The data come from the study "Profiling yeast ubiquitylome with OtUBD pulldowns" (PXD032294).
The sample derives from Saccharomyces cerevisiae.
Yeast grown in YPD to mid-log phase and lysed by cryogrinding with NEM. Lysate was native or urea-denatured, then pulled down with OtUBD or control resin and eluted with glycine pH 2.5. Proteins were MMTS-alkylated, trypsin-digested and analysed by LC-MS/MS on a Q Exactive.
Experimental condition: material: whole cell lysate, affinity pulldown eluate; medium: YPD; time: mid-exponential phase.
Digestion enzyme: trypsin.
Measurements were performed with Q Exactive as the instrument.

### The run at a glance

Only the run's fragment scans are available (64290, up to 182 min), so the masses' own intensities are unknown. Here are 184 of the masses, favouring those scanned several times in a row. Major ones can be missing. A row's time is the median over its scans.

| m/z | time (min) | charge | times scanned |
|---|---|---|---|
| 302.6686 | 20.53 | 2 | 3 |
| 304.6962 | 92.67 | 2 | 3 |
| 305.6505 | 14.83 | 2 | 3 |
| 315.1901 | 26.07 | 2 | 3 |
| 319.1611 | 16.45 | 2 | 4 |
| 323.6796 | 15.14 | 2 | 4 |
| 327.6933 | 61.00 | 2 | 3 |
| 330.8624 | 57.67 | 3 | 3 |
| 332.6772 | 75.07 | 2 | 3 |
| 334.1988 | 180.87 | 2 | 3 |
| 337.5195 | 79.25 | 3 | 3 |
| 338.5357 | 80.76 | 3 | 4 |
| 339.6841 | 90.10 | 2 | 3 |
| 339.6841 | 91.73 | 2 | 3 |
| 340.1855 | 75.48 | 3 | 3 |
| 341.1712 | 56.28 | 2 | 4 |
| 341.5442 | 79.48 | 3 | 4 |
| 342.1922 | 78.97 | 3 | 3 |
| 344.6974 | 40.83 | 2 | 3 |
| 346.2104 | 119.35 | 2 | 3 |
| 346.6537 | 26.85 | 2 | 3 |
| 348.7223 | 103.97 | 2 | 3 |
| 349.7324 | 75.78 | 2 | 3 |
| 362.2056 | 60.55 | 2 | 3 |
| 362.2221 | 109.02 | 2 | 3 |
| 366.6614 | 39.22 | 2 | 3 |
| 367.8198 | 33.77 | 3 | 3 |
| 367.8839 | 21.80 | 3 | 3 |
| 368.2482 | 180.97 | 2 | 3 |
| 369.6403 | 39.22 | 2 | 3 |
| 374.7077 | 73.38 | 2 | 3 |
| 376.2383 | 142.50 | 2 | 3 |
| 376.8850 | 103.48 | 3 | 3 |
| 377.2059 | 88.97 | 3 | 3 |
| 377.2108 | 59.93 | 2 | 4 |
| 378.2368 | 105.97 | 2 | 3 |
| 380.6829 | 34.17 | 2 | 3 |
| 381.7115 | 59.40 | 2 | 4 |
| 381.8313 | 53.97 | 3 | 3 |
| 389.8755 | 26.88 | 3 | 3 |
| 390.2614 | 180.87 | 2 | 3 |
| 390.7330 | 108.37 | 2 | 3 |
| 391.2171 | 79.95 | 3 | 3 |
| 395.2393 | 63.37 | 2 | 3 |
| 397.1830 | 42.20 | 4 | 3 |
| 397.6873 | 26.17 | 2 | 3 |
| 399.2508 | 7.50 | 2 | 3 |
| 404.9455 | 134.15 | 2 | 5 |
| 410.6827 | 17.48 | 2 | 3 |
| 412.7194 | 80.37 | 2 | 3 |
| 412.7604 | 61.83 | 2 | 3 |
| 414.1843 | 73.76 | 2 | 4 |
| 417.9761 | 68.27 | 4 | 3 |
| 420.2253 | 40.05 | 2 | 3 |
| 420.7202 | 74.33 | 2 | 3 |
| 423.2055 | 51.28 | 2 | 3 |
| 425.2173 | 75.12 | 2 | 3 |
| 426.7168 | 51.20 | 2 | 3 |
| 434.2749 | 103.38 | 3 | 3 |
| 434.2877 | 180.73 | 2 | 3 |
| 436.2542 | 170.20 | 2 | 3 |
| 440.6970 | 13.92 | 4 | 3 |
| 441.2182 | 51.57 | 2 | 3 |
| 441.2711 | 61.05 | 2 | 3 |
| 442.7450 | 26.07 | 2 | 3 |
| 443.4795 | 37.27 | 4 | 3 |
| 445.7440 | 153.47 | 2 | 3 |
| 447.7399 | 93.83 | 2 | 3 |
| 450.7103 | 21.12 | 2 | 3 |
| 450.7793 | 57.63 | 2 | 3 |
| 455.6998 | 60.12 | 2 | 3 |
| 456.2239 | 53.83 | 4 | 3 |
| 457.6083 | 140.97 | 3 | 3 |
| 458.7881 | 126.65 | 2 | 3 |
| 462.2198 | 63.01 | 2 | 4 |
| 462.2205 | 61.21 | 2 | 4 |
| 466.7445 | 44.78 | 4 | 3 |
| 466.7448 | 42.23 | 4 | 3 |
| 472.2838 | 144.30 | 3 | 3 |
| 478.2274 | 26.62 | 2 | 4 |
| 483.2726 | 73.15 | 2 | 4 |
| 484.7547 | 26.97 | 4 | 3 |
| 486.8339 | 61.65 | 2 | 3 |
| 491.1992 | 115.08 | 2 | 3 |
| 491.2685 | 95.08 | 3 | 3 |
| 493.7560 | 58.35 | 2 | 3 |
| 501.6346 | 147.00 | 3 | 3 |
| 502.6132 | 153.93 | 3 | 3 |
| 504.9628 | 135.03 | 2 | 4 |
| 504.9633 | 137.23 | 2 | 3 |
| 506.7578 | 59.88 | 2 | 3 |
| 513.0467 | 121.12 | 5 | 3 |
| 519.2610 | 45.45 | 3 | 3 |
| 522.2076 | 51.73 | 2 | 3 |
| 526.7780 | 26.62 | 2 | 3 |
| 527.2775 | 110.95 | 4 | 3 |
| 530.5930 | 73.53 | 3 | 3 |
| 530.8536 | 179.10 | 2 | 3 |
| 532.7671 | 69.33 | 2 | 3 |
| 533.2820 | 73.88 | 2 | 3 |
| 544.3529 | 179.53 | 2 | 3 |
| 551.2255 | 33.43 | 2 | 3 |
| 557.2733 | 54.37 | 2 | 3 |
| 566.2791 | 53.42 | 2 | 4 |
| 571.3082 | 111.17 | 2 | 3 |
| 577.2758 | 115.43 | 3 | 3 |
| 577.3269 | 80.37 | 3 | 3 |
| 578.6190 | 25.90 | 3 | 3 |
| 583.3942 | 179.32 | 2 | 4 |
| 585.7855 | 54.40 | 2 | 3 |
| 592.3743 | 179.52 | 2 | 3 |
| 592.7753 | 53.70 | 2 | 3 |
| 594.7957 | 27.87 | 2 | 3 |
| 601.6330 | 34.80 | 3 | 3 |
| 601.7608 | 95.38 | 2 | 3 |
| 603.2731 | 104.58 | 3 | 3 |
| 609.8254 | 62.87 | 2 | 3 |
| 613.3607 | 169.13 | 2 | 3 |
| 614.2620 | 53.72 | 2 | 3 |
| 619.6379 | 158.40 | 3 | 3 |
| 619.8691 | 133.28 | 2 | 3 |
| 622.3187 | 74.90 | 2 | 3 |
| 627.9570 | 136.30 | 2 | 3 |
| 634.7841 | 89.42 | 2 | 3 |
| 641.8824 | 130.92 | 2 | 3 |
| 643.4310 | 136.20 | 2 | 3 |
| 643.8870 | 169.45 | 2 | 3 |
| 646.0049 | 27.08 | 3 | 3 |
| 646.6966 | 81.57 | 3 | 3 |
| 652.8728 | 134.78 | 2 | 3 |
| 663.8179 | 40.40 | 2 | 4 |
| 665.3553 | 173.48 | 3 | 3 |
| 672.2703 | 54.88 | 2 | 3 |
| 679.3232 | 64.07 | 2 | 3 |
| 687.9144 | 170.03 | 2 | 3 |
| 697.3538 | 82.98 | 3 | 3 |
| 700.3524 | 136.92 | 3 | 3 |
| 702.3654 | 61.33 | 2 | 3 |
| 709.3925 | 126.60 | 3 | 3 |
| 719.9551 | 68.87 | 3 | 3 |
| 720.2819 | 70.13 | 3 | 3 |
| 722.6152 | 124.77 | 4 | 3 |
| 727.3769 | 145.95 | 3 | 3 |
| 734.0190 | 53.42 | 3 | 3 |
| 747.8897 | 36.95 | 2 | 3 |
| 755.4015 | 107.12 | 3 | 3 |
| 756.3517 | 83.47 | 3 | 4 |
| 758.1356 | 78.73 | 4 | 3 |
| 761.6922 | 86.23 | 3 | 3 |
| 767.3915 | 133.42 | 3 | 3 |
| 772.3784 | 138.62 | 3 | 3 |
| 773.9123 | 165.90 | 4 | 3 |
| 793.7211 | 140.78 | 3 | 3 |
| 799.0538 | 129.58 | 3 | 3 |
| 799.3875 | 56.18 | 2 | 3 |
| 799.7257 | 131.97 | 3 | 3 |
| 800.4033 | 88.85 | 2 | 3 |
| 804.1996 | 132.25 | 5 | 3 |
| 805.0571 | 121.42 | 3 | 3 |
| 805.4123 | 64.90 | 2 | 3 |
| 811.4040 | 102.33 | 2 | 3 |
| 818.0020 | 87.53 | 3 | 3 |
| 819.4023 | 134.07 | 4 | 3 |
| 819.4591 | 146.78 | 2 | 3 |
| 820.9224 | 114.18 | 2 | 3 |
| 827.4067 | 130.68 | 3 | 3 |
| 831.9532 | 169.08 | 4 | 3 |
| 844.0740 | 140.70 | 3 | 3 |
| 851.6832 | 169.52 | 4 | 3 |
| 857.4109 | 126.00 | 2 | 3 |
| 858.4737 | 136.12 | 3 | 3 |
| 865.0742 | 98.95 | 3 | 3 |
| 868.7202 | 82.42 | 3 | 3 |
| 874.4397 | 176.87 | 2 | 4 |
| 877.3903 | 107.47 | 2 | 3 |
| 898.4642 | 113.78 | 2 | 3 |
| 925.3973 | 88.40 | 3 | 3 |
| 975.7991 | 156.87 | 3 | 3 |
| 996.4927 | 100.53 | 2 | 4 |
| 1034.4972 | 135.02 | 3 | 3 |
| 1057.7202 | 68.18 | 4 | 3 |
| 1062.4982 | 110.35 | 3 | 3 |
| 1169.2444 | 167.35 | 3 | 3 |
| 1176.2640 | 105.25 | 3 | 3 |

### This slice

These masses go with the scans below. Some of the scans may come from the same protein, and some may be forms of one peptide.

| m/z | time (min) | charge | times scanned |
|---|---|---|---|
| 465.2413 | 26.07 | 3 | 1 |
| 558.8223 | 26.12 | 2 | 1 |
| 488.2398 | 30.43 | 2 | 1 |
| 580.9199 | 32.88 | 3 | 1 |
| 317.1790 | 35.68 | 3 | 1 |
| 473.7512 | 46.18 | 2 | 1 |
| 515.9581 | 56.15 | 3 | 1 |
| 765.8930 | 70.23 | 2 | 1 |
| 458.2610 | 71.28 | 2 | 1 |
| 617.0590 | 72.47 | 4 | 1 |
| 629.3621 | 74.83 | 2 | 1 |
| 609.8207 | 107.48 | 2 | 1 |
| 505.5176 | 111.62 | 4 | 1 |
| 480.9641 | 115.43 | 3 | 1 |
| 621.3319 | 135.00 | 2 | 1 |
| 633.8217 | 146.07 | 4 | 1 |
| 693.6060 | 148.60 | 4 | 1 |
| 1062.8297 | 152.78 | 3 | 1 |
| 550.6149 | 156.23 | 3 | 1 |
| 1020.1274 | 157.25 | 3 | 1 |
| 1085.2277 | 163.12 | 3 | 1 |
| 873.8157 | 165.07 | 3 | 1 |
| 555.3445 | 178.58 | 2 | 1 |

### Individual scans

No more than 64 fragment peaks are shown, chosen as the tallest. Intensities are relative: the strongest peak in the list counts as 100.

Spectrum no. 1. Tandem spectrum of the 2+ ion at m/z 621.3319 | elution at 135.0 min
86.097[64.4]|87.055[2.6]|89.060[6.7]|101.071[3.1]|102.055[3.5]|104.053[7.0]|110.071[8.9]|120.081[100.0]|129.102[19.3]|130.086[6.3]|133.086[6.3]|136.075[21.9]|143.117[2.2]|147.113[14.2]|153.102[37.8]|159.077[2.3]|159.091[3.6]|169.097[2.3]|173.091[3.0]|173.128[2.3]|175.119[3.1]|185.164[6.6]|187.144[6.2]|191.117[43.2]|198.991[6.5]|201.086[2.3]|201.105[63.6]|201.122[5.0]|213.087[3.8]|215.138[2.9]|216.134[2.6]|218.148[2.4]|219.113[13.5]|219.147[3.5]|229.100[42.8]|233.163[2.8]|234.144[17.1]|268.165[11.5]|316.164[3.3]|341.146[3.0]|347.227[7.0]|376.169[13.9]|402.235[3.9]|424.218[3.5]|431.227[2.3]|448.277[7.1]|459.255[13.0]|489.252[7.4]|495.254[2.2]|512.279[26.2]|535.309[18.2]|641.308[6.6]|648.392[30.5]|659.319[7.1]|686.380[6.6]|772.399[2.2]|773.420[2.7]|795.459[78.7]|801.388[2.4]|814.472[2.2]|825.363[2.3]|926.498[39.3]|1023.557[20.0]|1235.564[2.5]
Possible sequences: {"FAPMFLSTISK": 0.99}
Protein: Pumilio homology domain family member 6 (PUF6, Q04373)
Peak assignments:
immonium L/I: 86.097
immonium M: 104.053
immonium F: 120.081
y1-18: 129.102
y1-17: 130.086
y1: 147.113
int(AP): 169.097
int(LS-28): 173.128
int(TI-28): 187.144
a2: 191.117
b2-18: 201.105
int(LS): 201.122
int(TI): 215.138
y2-18: 216.134
b2: 219.113
int(PM): 229.100
y2: 234.144
b3: 316.164
y3: 347.227
int(PMF): 376.169
y4: 448.277
int(PMFL): 489.252
y9(2+): 512.279
y5: 535.309
y6: 648.392
y7: 795.459
y8: 926.498
y9: 1023.557

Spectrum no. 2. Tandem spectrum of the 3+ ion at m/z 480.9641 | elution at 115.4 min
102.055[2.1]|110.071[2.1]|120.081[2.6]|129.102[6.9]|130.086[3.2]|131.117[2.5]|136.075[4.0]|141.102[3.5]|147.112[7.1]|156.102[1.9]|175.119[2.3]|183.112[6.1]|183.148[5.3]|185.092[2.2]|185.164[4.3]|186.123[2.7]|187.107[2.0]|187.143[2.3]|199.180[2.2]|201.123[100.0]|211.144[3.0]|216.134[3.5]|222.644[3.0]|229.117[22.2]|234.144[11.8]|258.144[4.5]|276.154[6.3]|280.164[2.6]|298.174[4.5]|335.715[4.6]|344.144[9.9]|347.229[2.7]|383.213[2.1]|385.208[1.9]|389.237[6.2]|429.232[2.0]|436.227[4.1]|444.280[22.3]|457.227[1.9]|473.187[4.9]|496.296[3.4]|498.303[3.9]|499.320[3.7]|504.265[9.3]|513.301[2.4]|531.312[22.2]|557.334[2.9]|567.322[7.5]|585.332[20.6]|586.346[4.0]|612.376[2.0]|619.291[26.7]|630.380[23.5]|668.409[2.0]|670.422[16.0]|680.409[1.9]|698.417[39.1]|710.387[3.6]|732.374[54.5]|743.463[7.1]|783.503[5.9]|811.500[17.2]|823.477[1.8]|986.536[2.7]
Possible sequences: {"IRVESLLVSPISK": 0.99}
Protein: Pre-mRNA-splicing factor ATP-dependent RNA helicase PRP43 (PRP43, P53131)
Peak assignments:
immonium E: 102.055
y1-18: 129.102
y1-17: 130.086
y1: 147.112
y2-18: 216.134
y4(2+): 222.644
y2: 234.144
int(SPI-18): 280.164
int(SPI): 298.174
y3: 347.229
int(SPIS): 385.208
int(VESL): 429.232
y4: 444.280
b4: 498.303
y5-18: 513.301
y5: 531.312
b5-18: 567.322
b5: 585.332
y11(2+): 586.346
y6: 630.380
a6: 670.422
b6-18: 680.409
b6: 698.417
y7: 743.463
a7: 783.503
b7: 811.500
Apparently also in the isolation window: DLLDDLEK/2 at m/z 480.75, with b2 229.117, y2 276.154, y3 389.237, b4 457.227, y4 504.265, y5 619.291, y6 732.374

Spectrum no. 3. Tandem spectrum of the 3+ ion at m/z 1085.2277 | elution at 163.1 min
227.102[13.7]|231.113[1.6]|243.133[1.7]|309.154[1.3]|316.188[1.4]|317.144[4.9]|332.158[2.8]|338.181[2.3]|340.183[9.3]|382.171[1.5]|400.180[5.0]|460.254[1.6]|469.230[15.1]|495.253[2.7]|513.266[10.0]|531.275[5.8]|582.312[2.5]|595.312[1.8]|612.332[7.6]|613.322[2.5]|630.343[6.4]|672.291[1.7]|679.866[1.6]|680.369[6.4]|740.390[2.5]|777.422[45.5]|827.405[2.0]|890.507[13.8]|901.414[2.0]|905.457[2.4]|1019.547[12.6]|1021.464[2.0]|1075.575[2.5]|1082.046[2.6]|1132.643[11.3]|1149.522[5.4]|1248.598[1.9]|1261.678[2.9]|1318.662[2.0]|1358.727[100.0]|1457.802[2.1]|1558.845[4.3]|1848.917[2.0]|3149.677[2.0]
Possible sequences: {"SQTTLVQFGLNEETFTVPELEIPTQIYR": 0.99}
Protein: Actin-like protein ARP9 (ARP9, Q05123)
Peak assignments:
int(PE): 227.102
int(EL): 243.133
int(TTL): 316.188
b3: 317.144
y2: 338.181
int(PEL): 340.183
b4-18: 400.180
int(PELE): 469.230
b5-18: 513.266
b5: 531.275
int(PELEI): 582.312
b6-18: 612.332
b6-17: 613.322
b6: 630.343
y11(2+): 679.866
y5: 680.369
b7-18: 740.390
y6: 777.422
y7: 890.507
y8: 1019.547
b10: 1075.575
y9: 1132.643
y10: 1261.678
b12: 1318.662
y11: 1358.727
y12: 1457.802
y13: 1558.845

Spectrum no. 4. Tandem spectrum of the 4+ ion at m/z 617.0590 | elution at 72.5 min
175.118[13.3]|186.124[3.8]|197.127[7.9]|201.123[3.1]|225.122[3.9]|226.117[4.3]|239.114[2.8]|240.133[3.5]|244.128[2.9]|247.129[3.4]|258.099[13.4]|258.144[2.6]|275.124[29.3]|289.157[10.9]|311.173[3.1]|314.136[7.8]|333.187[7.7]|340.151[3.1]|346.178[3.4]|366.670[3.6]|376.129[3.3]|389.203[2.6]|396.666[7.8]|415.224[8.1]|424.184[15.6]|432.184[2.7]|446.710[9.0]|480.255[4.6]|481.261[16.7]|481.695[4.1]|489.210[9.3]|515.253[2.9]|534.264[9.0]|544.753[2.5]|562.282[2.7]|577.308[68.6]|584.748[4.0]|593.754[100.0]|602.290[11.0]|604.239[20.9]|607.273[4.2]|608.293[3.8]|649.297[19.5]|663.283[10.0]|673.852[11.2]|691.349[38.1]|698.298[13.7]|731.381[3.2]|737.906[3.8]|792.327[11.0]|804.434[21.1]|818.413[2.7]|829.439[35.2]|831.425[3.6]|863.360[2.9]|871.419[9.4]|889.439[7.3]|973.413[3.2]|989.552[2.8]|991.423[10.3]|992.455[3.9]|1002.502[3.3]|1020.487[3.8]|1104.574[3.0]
Possible sequences: {"HHTSAEEAQKLEDGKINPFTGR": 0.99}
Protein: Pre-mRNA-splicing factor ATP-dependent RNA helicase PRP43 (PRP43, P53131)
Peak assignments:
y1: 175.118
int(GK): 186.124
int(HT): 239.114
a2: 247.129
b2: 275.124
y5(2+): 289.157
y3: 333.187
y6(2+): 346.178
b7(2+): 396.666
b8(2+): 432.184
y4: 480.255
y5: 577.308
b11-17(2+): 608.293
b6: 663.283
y12(2+): 673.852
y6: 691.349
y13(2+): 737.906
b7: 792.327
y7: 804.434
b8: 863.360
b9-18: 973.413
y9: 989.552
b9: 991.423
y10: 1104.574

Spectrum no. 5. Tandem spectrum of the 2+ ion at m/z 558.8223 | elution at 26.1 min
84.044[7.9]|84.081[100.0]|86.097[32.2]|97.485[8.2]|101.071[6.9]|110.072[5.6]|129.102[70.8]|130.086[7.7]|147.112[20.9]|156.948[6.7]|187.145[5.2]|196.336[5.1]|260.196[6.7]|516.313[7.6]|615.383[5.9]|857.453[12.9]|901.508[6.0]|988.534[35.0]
Possible sequences: {"KSGTQVQQIK": 0.99}
Protein: Pumilio homology domain family member 6 (PUF6, Q04373)
Peak assignments:
immonium Q-17: 84.044
immonium K-17: 84.081
immonium L/I: 86.097
immonium Q: 101.071
y1-18: 129.102
y1-17: 130.086
y1: 147.112
y2: 260.196
y4: 516.313
y5: 615.383
b8: 857.453
y8: 901.508
y9: 988.534

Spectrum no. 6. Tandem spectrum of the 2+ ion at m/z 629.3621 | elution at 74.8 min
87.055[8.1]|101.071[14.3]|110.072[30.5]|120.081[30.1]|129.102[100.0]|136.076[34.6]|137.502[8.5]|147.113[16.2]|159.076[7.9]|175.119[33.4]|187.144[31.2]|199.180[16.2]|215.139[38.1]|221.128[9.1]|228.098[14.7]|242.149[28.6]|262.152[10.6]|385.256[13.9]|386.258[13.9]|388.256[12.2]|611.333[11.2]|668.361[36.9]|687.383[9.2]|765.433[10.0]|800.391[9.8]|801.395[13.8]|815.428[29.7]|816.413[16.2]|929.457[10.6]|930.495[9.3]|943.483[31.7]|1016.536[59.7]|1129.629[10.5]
Possible sequences: {"KISLEGDQLVR": 0.99}
Protein: Pre-mRNA-splicing factor ATP-dependent RNA helicase PRP43 (PRP43, P53131)
Peak assignments:
immonium Q: 101.071
y1: 175.119
b6-17: 611.333
y6: 687.383
y7: 816.413
y9: 1016.536
y10: 1129.629

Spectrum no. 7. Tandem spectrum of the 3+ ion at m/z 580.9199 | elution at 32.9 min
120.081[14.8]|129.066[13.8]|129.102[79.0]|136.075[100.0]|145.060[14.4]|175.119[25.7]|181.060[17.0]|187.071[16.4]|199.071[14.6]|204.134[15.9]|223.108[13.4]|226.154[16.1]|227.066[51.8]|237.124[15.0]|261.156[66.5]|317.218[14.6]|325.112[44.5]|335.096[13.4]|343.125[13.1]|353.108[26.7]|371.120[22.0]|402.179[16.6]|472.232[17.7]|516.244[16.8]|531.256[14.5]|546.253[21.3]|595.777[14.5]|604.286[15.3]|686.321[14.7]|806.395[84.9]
Possible sequences: {"[Gln->pyro-Glu]-QDGSYTYHSTNKDNK": 0.90}
Protein: Actin-like protein ARP9 (ARP9, Q05123)
Peak assignments:
y1-18: 129.102
immonium Y: 136.075
int(GS): 145.060
a2: 199.071
b2: 227.066
y2: 261.156
a4: 343.125
b4-18: 353.108
b4: 371.120
int(TYH): 402.179
y8(2+): 472.232
y10-17(2+): 595.777
y10(2+): 604.286
y7: 806.395

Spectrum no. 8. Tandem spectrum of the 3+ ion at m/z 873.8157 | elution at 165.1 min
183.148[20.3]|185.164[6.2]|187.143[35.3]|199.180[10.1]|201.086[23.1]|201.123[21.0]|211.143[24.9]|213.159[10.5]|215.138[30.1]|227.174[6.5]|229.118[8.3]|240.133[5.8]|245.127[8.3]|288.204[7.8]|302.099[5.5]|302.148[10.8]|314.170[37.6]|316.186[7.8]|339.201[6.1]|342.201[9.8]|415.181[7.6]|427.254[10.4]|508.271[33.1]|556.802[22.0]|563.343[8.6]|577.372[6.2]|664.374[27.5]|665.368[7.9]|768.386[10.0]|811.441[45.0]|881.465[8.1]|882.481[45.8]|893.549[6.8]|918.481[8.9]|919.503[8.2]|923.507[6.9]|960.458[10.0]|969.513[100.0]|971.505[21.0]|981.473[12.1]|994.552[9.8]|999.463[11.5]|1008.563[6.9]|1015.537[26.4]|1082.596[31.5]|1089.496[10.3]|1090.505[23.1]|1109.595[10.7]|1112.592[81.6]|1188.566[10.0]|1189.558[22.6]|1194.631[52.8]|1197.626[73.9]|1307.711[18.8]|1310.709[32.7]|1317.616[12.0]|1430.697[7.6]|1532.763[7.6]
Possible sequences: {"AELIKPIQN[Deamidated]GEIIDISAFTQFLR selected as M+2": 0.90}
Protein: Actin-like protein ARP9 (ARP9, Q05123)
Peak assignments:
int(PI-28): 183.148
int(LI-28): 199.180
b2: 201.086
int(IS): 201.123
int(PI): 211.143
int(LI): 227.174
int(ID): 229.118
y2: 288.204
int(N[Deamidated]GE): 302.099
b3: 314.170
int(PIQ): 339.201
int(IID): 342.201
int(N[Deamidated]GEI): 415.181
b4: 427.254
y5: 664.374
y6: 811.441
y7: 882.481
b8: 893.549
y8: 969.513
b9: 1008.563
y9: 1082.596
b11: 1194.631
y10: 1197.626
b12: 1307.711
y11: 1310.709

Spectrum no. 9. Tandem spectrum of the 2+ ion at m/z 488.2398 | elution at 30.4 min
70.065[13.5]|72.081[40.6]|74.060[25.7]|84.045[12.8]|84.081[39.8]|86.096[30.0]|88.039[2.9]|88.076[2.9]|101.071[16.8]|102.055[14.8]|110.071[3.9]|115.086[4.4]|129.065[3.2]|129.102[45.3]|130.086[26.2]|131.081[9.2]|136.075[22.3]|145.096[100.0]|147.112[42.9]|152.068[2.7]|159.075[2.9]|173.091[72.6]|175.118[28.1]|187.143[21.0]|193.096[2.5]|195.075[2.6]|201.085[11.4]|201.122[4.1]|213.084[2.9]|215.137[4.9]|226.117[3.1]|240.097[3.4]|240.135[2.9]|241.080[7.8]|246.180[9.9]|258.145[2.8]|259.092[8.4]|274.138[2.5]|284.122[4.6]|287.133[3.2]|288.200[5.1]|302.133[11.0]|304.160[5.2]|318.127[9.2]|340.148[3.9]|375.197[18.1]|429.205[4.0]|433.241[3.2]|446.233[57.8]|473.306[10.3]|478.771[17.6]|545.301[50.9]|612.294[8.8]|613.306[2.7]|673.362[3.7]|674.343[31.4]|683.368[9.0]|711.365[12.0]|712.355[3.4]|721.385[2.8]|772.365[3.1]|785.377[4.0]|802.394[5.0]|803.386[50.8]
Possible sequences: no confident match

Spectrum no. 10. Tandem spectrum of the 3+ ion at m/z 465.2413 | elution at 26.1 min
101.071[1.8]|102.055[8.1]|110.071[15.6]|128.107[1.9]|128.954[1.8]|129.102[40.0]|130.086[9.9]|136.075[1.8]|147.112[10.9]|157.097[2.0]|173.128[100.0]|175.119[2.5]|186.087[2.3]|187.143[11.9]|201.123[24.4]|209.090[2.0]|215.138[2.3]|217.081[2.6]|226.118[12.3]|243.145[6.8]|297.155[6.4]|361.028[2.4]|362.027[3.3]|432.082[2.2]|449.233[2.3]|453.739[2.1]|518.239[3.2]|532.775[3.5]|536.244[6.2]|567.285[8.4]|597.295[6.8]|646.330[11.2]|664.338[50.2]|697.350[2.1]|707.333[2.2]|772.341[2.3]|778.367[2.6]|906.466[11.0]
Possible sequences: {"SLESANKPPEGHK": 0.99}
Protein: Superkiller protein 3 (SKI3, P17883)
Peak assignments:
immonium E: 102.055
immonium H: 110.071
y1-18: 129.102
y1-17: 130.086
y1: 147.112
a2: 173.128
int(AN): 186.087
b2: 201.123
int(ES): 217.081
int(NK): 243.145
y8(2+): 453.739
y10(2+): 532.775
y5: 567.285
y11(2+): 597.295
y6-18: 646.330
y6: 664.338
precursor(2+): 697.350
y8: 906.466

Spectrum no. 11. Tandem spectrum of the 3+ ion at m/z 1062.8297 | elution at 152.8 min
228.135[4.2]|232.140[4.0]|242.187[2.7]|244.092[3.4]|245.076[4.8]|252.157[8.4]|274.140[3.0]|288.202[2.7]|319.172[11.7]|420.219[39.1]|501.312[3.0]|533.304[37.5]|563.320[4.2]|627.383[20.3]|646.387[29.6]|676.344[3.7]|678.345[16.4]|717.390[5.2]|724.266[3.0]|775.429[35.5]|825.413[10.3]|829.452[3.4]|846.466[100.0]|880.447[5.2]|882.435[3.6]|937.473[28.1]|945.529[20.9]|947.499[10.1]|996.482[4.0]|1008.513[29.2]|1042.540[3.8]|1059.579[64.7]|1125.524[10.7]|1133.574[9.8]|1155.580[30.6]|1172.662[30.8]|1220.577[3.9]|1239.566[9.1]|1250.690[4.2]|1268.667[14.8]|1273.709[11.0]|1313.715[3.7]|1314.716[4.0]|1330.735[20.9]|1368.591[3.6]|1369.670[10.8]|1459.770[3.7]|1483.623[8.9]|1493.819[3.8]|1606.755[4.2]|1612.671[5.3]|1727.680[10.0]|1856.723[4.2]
Possible sequences: {"KLSSFDFGNENEDEDEGTLNVAEIITSGR": 0.99}
Protein: Actin-like protein ARP9 (ARP9, Q05123)
Peak assignments:
int(LN): 228.135
y2: 232.140
b2: 242.187
int(NE): 244.092
int(ED): 245.076
y3: 319.172
y4: 420.219
y5: 533.304
b5: 563.320
y6: 646.387
b6: 678.345
y7: 775.429
b7: 825.413
y8: 846.466
b8: 882.435
y9: 945.529
b9: 996.482
y10-17: 1042.540
y10: 1059.579
b10: 1125.524
y11: 1172.662
b11: 1239.566
y12: 1273.709
y13-17: 1313.715
y13-17 iso1: 1314.716
y13: 1330.735
b12: 1368.591
y14: 1459.770
b13: 1483.623
b14: 1612.671
b15: 1727.680
b16: 1856.723

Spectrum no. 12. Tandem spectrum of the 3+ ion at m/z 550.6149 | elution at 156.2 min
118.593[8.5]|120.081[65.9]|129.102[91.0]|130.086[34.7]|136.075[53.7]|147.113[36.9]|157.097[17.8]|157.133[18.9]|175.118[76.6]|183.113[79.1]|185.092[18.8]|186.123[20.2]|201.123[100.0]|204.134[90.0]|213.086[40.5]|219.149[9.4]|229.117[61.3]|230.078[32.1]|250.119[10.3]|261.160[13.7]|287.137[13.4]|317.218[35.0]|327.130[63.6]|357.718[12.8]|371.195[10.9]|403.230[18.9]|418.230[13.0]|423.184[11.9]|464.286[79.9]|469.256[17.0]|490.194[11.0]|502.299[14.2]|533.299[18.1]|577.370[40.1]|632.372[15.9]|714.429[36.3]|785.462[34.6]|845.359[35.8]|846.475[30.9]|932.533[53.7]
Possible sequences: {"LDPDNYFAHIFLGK": 0.99}
Protein: Superkiller protein 3 (SKI3, P17883)
Peak assignments:
immonium F: 120.081
y1-18: 129.102
y1-17: 130.086
immonium Y: 136.075
y1: 147.113
int(DP-28): 185.092
y2-18: 186.123
a2: 201.123
y2: 204.134
int(DP): 213.086
b2: 229.117
int(DN): 230.078
int(IF): 261.160
y3: 317.218
int(PDN): 327.130
y6(2+): 357.718
b4-18: 423.184
y4: 464.286
int(FAHI): 469.256
int(PDNY): 490.194
y5: 577.370
y6: 714.429
y7: 785.462
y8: 932.533

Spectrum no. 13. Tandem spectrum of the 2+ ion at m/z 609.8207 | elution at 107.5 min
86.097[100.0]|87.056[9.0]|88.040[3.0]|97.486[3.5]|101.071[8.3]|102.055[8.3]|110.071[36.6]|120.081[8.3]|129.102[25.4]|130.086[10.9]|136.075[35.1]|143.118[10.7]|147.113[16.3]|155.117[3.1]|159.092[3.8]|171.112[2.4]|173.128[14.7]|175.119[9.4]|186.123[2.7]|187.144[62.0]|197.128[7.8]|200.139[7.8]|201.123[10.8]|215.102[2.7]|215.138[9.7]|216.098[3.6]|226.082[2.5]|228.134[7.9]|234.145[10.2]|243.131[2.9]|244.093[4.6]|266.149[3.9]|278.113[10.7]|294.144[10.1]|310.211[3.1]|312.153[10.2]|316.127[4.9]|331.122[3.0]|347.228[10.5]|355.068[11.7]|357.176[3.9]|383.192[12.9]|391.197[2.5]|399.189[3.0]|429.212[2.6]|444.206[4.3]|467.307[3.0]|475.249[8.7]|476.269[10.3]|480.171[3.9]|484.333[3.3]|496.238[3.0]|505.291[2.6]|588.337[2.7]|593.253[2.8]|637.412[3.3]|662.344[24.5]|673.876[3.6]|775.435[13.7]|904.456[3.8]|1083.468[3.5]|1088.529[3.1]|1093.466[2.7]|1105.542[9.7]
Possible sequences: {"LSNEIWELSK": 0.99}
Protein: Pumilio homology domain family member 6 (PUF6, Q04373)
Peak assignments:
immonium L/I: 86.097
immonium N: 87.056
immonium E: 102.055
y1-18: 129.102
y1-17: 130.086
y1: 147.113
immonium W: 159.092
a2: 173.128
b2: 201.123
y2: 234.145
int(SNE): 331.122
y3: 347.228
int(NEI): 357.176
int(EIW): 429.212
b4: 444.206
y4: 476.269
y5: 662.344
y6: 775.435
y9-17: 1088.529
y9: 1105.542

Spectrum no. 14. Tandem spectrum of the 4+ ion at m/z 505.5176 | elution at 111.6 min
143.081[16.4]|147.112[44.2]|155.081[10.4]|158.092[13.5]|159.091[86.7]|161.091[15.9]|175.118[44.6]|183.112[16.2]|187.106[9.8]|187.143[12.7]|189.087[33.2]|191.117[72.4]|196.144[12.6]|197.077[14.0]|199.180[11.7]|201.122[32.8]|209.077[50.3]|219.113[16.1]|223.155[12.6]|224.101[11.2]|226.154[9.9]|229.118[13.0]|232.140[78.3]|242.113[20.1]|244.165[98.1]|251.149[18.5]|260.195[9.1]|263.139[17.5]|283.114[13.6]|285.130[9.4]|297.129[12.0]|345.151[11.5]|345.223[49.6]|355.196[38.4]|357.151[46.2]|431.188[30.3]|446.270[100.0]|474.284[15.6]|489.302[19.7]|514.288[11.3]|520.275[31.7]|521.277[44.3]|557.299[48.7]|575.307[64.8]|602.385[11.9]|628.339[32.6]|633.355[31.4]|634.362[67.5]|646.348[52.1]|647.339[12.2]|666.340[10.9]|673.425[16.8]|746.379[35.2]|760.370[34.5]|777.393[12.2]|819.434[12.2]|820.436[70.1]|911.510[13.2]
Possible sequences: {"AFYQHLKPGSLMAETIGR": 0.99}
Protein: Superkiller protein 3 (SKI3, P17883)
Peak assignments:
y1-17: 158.092
y1: 175.118
a2: 191.117
b2: 219.113
int(PGS-18): 224.101
y2: 232.140
int(PGS): 242.113
y3: 345.223
int(PGSL): 355.196
y4: 446.270
y5-18: 557.299
y5: 575.307
y6-18: 628.339
y6: 646.348
b6: 760.370
y7: 777.393
y15(2+): 819.434

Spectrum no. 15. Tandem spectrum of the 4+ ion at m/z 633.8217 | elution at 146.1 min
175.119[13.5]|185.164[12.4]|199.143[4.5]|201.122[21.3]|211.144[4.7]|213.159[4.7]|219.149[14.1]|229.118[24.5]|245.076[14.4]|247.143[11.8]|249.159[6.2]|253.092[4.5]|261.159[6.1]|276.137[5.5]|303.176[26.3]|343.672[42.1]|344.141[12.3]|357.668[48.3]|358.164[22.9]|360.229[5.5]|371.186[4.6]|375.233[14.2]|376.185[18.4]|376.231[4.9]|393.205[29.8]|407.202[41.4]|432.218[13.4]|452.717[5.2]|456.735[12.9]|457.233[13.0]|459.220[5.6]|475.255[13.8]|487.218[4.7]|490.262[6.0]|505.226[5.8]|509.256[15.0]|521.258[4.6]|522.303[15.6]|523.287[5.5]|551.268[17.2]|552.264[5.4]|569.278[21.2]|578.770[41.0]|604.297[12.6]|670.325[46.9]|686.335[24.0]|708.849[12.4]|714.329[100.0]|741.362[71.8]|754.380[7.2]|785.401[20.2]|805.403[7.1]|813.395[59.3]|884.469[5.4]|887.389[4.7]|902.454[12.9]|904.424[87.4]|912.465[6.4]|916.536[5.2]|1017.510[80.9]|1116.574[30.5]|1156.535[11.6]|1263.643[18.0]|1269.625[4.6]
Possible sequences: {"HREGAYVVEDLFVLYATHEQR": 0.99}
Protein: Pumilio homology domain family member 6 (PUF6, Q04373)
Peak assignments:
y1: 175.119
int(VL-28): 185.164
int(VV): 199.143
int(VE-28): 201.122
int(VL): 213.159
int(FV-28): 219.149
int(VE): 229.118
int(ED): 245.076
int(FV): 247.143
int(LF): 261.159
b5(2+): 276.137
y2: 303.176
b6(2+): 357.668
int(LFV): 360.229
y6(2+): 371.186
int(DLF): 376.185
b7(2+): 407.202
y3: 432.218
y7(2+): 452.717
b8(2+): 456.735
b8(2+) iso1: 457.233
int(DLFV): 475.255
int(EDLF): 505.226
y8(2+): 509.256
b9(2+): 521.258
int(FVLY): 523.287
b5: 551.268
y4: 569.278
b10(2+): 578.770
y5: 670.325
a6: 686.335
b12(2+): 708.849
b6: 714.329
y6: 741.362
a7: 785.401
b7: 813.395
a8: 884.469
y7-17: 887.389
y7: 904.424
b8: 912.465
y8: 1017.510
y9: 1116.574
b10: 1156.535
y10: 1263.643
b11: 1269.625

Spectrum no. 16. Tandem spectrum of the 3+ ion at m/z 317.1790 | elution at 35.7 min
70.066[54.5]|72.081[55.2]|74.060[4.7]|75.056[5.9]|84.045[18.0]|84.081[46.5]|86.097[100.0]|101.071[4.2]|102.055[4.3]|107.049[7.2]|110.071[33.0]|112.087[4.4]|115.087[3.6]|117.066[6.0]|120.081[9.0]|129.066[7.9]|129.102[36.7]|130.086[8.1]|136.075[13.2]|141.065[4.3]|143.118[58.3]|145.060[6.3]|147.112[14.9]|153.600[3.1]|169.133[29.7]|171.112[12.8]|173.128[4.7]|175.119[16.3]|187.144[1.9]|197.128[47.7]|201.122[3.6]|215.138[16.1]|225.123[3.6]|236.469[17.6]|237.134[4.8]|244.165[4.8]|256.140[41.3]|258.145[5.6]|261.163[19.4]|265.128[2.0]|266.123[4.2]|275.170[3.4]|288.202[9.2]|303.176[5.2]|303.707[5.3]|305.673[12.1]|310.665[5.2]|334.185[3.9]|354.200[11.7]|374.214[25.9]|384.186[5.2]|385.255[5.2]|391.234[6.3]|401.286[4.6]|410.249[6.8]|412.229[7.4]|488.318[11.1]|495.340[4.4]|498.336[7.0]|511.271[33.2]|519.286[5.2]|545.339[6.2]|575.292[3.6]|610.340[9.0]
Possible sequences: {"ELPVHAQR": 0.99}
Protein: Pre-mRNA-splicing factor ATP-dependent RNA helicase PRP43 (PRP43, P53131)
Peak assignments:
immonium P: 70.066
immonium V: 72.081
immonium E-18: 84.045
immonium L/I: 86.097
immonium Q: 101.071
a1: 102.055
immonium H: 110.071
immonium R-17: 112.087
int(PV-28): 169.133
y1: 175.119
int(PV): 197.128
a2: 215.138
b2-18: 225.123
y6(3+): 236.469
int(VH): 237.134
y4(2+): 256.140
y2: 303.176
y5(2+): 305.673
int(PVH): 334.185
y6(2+): 354.200
y3: 374.214
y4: 511.271
y5: 610.340

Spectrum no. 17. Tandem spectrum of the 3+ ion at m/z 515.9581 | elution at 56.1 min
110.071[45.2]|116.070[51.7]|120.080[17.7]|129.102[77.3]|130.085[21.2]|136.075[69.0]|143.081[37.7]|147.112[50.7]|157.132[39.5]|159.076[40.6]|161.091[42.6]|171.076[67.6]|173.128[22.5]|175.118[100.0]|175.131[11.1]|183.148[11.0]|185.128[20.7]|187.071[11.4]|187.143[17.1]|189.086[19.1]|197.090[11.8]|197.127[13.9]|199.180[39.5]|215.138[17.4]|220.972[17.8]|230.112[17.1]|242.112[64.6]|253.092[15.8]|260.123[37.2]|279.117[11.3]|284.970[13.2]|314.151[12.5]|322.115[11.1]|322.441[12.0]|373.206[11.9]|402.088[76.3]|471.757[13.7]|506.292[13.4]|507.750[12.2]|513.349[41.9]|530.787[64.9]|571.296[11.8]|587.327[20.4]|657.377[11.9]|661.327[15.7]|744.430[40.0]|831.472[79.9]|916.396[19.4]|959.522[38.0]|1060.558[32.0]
Possible sequences: {"STAIITQSSGSPIKR": 0.99}
Protein: Cytoplasmic tRNA 2-thiolation protein 1 (NCS6, P53088)
Peak assignments:
int(AI-28): 157.132
a2: 161.091
b2-18: 171.076
y1: 175.118
int(AI): 185.128
int(IT-28): 187.143
b2: 189.086
int(IT-18): 197.127
int(IT): 215.138
int(TQ): 230.112
b3-18: 242.112
b3: 260.123
b4: 373.206
y9-17(2+): 471.757
y4: 513.349
y10(2+): 530.787
y11(2+): 587.327
y7: 744.430
y8: 831.472
y9: 959.522
y10: 1060.558

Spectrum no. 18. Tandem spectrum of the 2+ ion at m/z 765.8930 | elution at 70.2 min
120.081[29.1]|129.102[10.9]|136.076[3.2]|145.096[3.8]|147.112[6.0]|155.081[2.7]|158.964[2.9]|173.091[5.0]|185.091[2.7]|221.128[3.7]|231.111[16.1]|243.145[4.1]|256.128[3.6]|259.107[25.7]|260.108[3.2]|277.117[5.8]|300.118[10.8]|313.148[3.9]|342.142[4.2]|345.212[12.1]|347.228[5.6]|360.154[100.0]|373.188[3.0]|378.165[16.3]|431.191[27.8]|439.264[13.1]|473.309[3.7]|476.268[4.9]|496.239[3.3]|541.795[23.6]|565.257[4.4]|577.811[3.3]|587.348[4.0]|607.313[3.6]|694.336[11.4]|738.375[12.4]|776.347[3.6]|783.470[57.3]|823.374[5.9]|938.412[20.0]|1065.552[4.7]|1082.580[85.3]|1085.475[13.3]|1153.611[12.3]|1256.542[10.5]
Possible sequences: {"[Acetyl]-SFTAPSDPVNKPTK": 0.99}
Protein: Cytoplasmic tRNA 2-thiolation protein 1 (NCS6, P53088)
Peak assignments:
immonium F: 120.081
y1-18: 129.102
int(TA-28): 145.096
y1: 147.112
int(TA-18): 155.081
int(TA): 173.091
int(PS): 185.091
int(NK): 243.145
int(APS): 256.128
b2-18: 259.107
b2: 277.117
int(PSD): 300.118
y3: 345.212
b3-18: 360.154
b3: 378.165
b4-18: 431.191
int(PVNK): 439.264
y4: 473.309
int(PSDPV): 496.239
y10(2+): 541.795
y5: 587.348
y7: 783.470
y10-17: 1065.552
y10: 1082.580
y11: 1153.611

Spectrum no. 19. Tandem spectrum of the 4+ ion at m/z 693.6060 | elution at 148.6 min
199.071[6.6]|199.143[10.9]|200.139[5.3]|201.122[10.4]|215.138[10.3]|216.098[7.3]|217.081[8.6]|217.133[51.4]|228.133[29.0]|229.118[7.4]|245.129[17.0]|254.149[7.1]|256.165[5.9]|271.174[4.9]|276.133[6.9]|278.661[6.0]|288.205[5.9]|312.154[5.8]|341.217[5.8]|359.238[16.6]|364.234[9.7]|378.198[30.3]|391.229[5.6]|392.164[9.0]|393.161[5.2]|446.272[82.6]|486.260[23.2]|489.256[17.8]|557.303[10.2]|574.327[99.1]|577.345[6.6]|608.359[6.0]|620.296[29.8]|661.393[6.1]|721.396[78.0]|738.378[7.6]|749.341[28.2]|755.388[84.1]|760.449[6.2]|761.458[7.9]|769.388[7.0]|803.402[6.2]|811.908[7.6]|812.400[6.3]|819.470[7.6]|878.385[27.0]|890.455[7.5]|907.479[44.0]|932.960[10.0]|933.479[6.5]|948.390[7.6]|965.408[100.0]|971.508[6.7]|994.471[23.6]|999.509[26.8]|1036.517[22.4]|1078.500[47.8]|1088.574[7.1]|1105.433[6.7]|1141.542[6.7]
Possible sequences: {"VVGIAHLEKQEESDSIEWFQSALR": 0.99}
Protein: Superkiller protein 3 (SKI3, P17883)
Peak assignments:
b2: 199.143
b3: 256.165
y2-17: 271.174
y5-18(2+): 278.661
y2: 288.205
int(VGIA): 341.217
y3: 359.238
y4: 446.272
y5-17: 557.303
y5: 574.327
b6: 577.345
y6: 721.396
b15-17(2+): 803.402
b15(2+): 811.908
b8: 819.470
y7-17: 890.455
y7: 907.479
b17(2+): 932.960
y8: 1036.517

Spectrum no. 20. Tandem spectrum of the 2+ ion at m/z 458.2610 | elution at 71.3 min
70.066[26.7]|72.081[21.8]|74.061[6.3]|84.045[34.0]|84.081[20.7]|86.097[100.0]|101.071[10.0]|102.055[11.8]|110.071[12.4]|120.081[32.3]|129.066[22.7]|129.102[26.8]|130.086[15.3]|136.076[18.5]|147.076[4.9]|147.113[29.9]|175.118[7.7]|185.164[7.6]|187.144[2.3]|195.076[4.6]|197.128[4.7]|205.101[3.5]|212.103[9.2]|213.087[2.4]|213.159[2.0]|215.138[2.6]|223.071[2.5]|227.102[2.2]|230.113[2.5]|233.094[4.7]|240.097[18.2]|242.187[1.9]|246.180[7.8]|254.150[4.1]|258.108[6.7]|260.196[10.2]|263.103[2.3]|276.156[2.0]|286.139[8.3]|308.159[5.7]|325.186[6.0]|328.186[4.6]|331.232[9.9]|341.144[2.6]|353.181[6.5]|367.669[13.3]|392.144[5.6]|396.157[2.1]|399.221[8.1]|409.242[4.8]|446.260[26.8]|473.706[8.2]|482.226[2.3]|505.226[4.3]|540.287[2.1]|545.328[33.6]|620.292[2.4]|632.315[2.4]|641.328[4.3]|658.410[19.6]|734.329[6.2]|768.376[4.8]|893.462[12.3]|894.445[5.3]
Possible sequences: {"EQIVDALK": 0.99}
Protein: Pumilio homology domain family member 6 (PUF6, Q04373)
Peak assignments:
immonium V: 72.081
immonium E-18: 84.045
immonium K-17: 84.081
immonium L/I: 86.097
immonium Q: 101.071
a1: 102.055
y1-18: 129.102
y1-17: 130.086
y1: 147.113
int(IV-28): 185.164
int(IV): 213.159
a2: 230.113
b2-18: 240.097
y2-18: 242.187
b2: 258.108
y2: 260.196
int(VDA): 286.139
int(IVD): 328.186
y3: 331.232
b3-18: 353.181
int(IVDA): 399.221
y4: 446.260
y5: 545.328
y6: 658.410

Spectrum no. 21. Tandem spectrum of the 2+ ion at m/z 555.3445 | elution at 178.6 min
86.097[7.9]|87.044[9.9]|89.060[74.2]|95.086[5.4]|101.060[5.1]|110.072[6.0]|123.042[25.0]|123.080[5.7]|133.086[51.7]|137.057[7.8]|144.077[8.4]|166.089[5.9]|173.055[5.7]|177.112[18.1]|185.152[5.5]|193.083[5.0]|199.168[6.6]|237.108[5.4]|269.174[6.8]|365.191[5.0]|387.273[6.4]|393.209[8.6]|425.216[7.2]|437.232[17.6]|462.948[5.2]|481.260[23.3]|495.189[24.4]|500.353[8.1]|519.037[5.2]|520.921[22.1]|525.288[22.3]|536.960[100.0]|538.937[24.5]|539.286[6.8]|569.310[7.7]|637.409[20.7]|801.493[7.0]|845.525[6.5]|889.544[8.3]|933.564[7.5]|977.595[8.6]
Possible sequences: unidentified

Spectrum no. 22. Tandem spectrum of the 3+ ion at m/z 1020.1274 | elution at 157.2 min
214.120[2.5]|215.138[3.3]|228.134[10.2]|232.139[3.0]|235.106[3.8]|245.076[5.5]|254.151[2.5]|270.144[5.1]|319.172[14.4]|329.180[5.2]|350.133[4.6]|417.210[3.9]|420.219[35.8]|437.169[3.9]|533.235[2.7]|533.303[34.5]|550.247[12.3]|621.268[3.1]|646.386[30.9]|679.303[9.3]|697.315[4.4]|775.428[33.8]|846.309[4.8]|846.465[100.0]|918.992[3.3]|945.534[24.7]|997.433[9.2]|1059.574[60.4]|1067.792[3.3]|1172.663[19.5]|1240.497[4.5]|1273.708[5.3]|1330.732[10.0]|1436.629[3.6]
Relative to scan 11, this peptide measures about 128.11 Da lighter. The peaks in common include that scan's y6, y7, y8, y9, y10, y11, y12 and y13. Shifted by that mass: that scan's b6 to 550.247 (b5 here), b7 to 697.315 (b6 here), b10 to 997.433 (b9 here), b12 to 1240.497 (b11 here).
Possible sequences: {"LSSFDFGNENEDEDEGTLNVAEIITSGR": 0.99}
Protein: Actin-like protein ARP9 (ARP9, Q05123)
Peak assignments:
int(NV): 214.120
int(TL): 215.138
int(LN): 228.134
y2: 232.139
int(SF): 235.106
int(ED): 245.076
b3-18: 270.144
y3: 319.172
int(TLN): 329.180
int(SFD): 350.133
b4-18: 417.210
y4: 420.219
y5: 533.303
b5: 550.247
y6: 646.386
b6-18: 679.303
b6: 697.315
y7: 775.428
y8: 846.465
y9: 945.534
b9: 997.433
y10: 1059.574
y11: 1172.663
b11: 1240.497
y12: 1273.708
y13: 1330.732

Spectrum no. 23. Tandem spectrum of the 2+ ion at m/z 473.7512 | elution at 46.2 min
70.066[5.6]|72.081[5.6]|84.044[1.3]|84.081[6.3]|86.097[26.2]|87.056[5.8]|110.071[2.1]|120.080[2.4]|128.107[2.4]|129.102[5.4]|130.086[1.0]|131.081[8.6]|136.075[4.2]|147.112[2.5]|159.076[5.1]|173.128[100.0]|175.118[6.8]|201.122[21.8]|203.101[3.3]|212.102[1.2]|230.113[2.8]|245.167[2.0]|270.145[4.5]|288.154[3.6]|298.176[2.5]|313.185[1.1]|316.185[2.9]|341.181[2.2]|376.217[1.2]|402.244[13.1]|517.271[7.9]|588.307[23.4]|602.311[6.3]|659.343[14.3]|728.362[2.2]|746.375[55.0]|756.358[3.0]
Possible sequences: {"SLSAADNIR": 0.99}
Protein: Pre-mRNA-splicing factor ATP-dependent RNA helicase PRP43 (PRP43, P53131)
Peak assignments:
immonium L/I: 86.097
immonium N: 87.056
int(SA-28): 131.081
int(SA): 159.076
a2: 173.128
y1: 175.118
b2: 201.122
int(SAA-18): 212.102
int(SAA): 230.113
b3-18: 270.145
b3: 288.154
b4-18: 341.181
y3: 402.244
y4: 517.271
y5: 588.307
y6: 659.343
y7-18: 728.362
y7: 746.375

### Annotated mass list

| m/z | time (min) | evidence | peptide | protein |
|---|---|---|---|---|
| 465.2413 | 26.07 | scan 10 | SLESANKPPEGHK | SKI3 |
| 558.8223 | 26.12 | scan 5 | KSGTQVQQIK | PUF6 |
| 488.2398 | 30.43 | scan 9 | not assigned | - |
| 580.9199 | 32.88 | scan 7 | [Gln->pyro-Glu]-QDGSYTYHSTNKDNK | ARP9 |
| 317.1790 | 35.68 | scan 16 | ELPVHAQR | PRP43 |
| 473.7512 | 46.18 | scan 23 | SLSAADNIR | PRP43 |
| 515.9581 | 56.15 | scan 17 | STAIITQSSGSPIKR | NCS6 |
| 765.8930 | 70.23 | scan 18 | [Acetyl]-SFTAPSDPVNKPTK | NCS6 |
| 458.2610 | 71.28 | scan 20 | EQIVDALK | PUF6 |
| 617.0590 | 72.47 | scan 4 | HHTSAEEAQKLEDGKINPFTGR | PRP43 |
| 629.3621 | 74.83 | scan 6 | KISLEGDQLVR | PRP43 |
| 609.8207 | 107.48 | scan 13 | LSNEIWELSK | PUF6 |
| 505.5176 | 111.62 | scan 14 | AFYQHLKPGSLMAETIGR | SKI3 |
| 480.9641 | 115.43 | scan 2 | IRVESLLVSPISK | PRP43 |
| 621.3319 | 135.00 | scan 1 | FAPMFLSTISK | PUF6 |
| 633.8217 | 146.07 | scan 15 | HREGAYVVEDLFVLYATHEQR | PUF6 |
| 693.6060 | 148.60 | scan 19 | VVGIAHLEKQEESDSIEWFQSALR | SKI3 |
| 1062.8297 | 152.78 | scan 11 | KLSSFDFGNENEDEDEGTLNVAEIITSGR | ARP9 |
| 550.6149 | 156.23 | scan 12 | LDPDNYFAHIFLGK | SKI3 |
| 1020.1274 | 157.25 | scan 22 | LSSFDFGNENEDEDEGTLNVAEIITSGR | ARP9 |
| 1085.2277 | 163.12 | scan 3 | SQTTLVQFGLNEETFTVPELEIPTQIYR | ARP9 |
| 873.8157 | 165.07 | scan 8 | AELIKPIQN[Deamidated]GEIIDISAFTQFLR selected as M+2 | ARP9 |
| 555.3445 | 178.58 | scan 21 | not assigned | - |

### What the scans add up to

- Scans 1, 5, 13, 15 and 20: 5 peptides of Pumilio homology domain family member 6 (PUF6, Q04373). These scans cover residues 119-128, 149-158, 187-194, 239-259 and 479-489 of its 656 residues.
- Scans 2, 4, 6, 16 and 23: 5 peptides of Pre-mRNA-splicing factor ATP-dependent RNA helicase PRP43 (PRP43, P53131). These scans cover residues 56-77, 92-99, 322-332, 406-418 and 612-620 of its 767 residues.
- Scans 3, 7, 8, 11 and 22: 5 peptides of Actin-like protein ARP9 (ARP9, Q05123). These scans cover residues 16-43, 47-84 and 228-256 of its 467 residues.
- Scans 10, 12, 14 and 19: 4 peptides of Superkiller protein 3 (SKI3, P17883). These scans cover residues 33-46, 144-161, 336-348 and 707-730 of its 1432 residues.
- Scans 17 and 18: 2 peptides of Cytoplasmic tRNA 2-thiolation protein 1 (NCS6, P53088). These scans cover residues 2-15 and 208-222 of its 359 residues.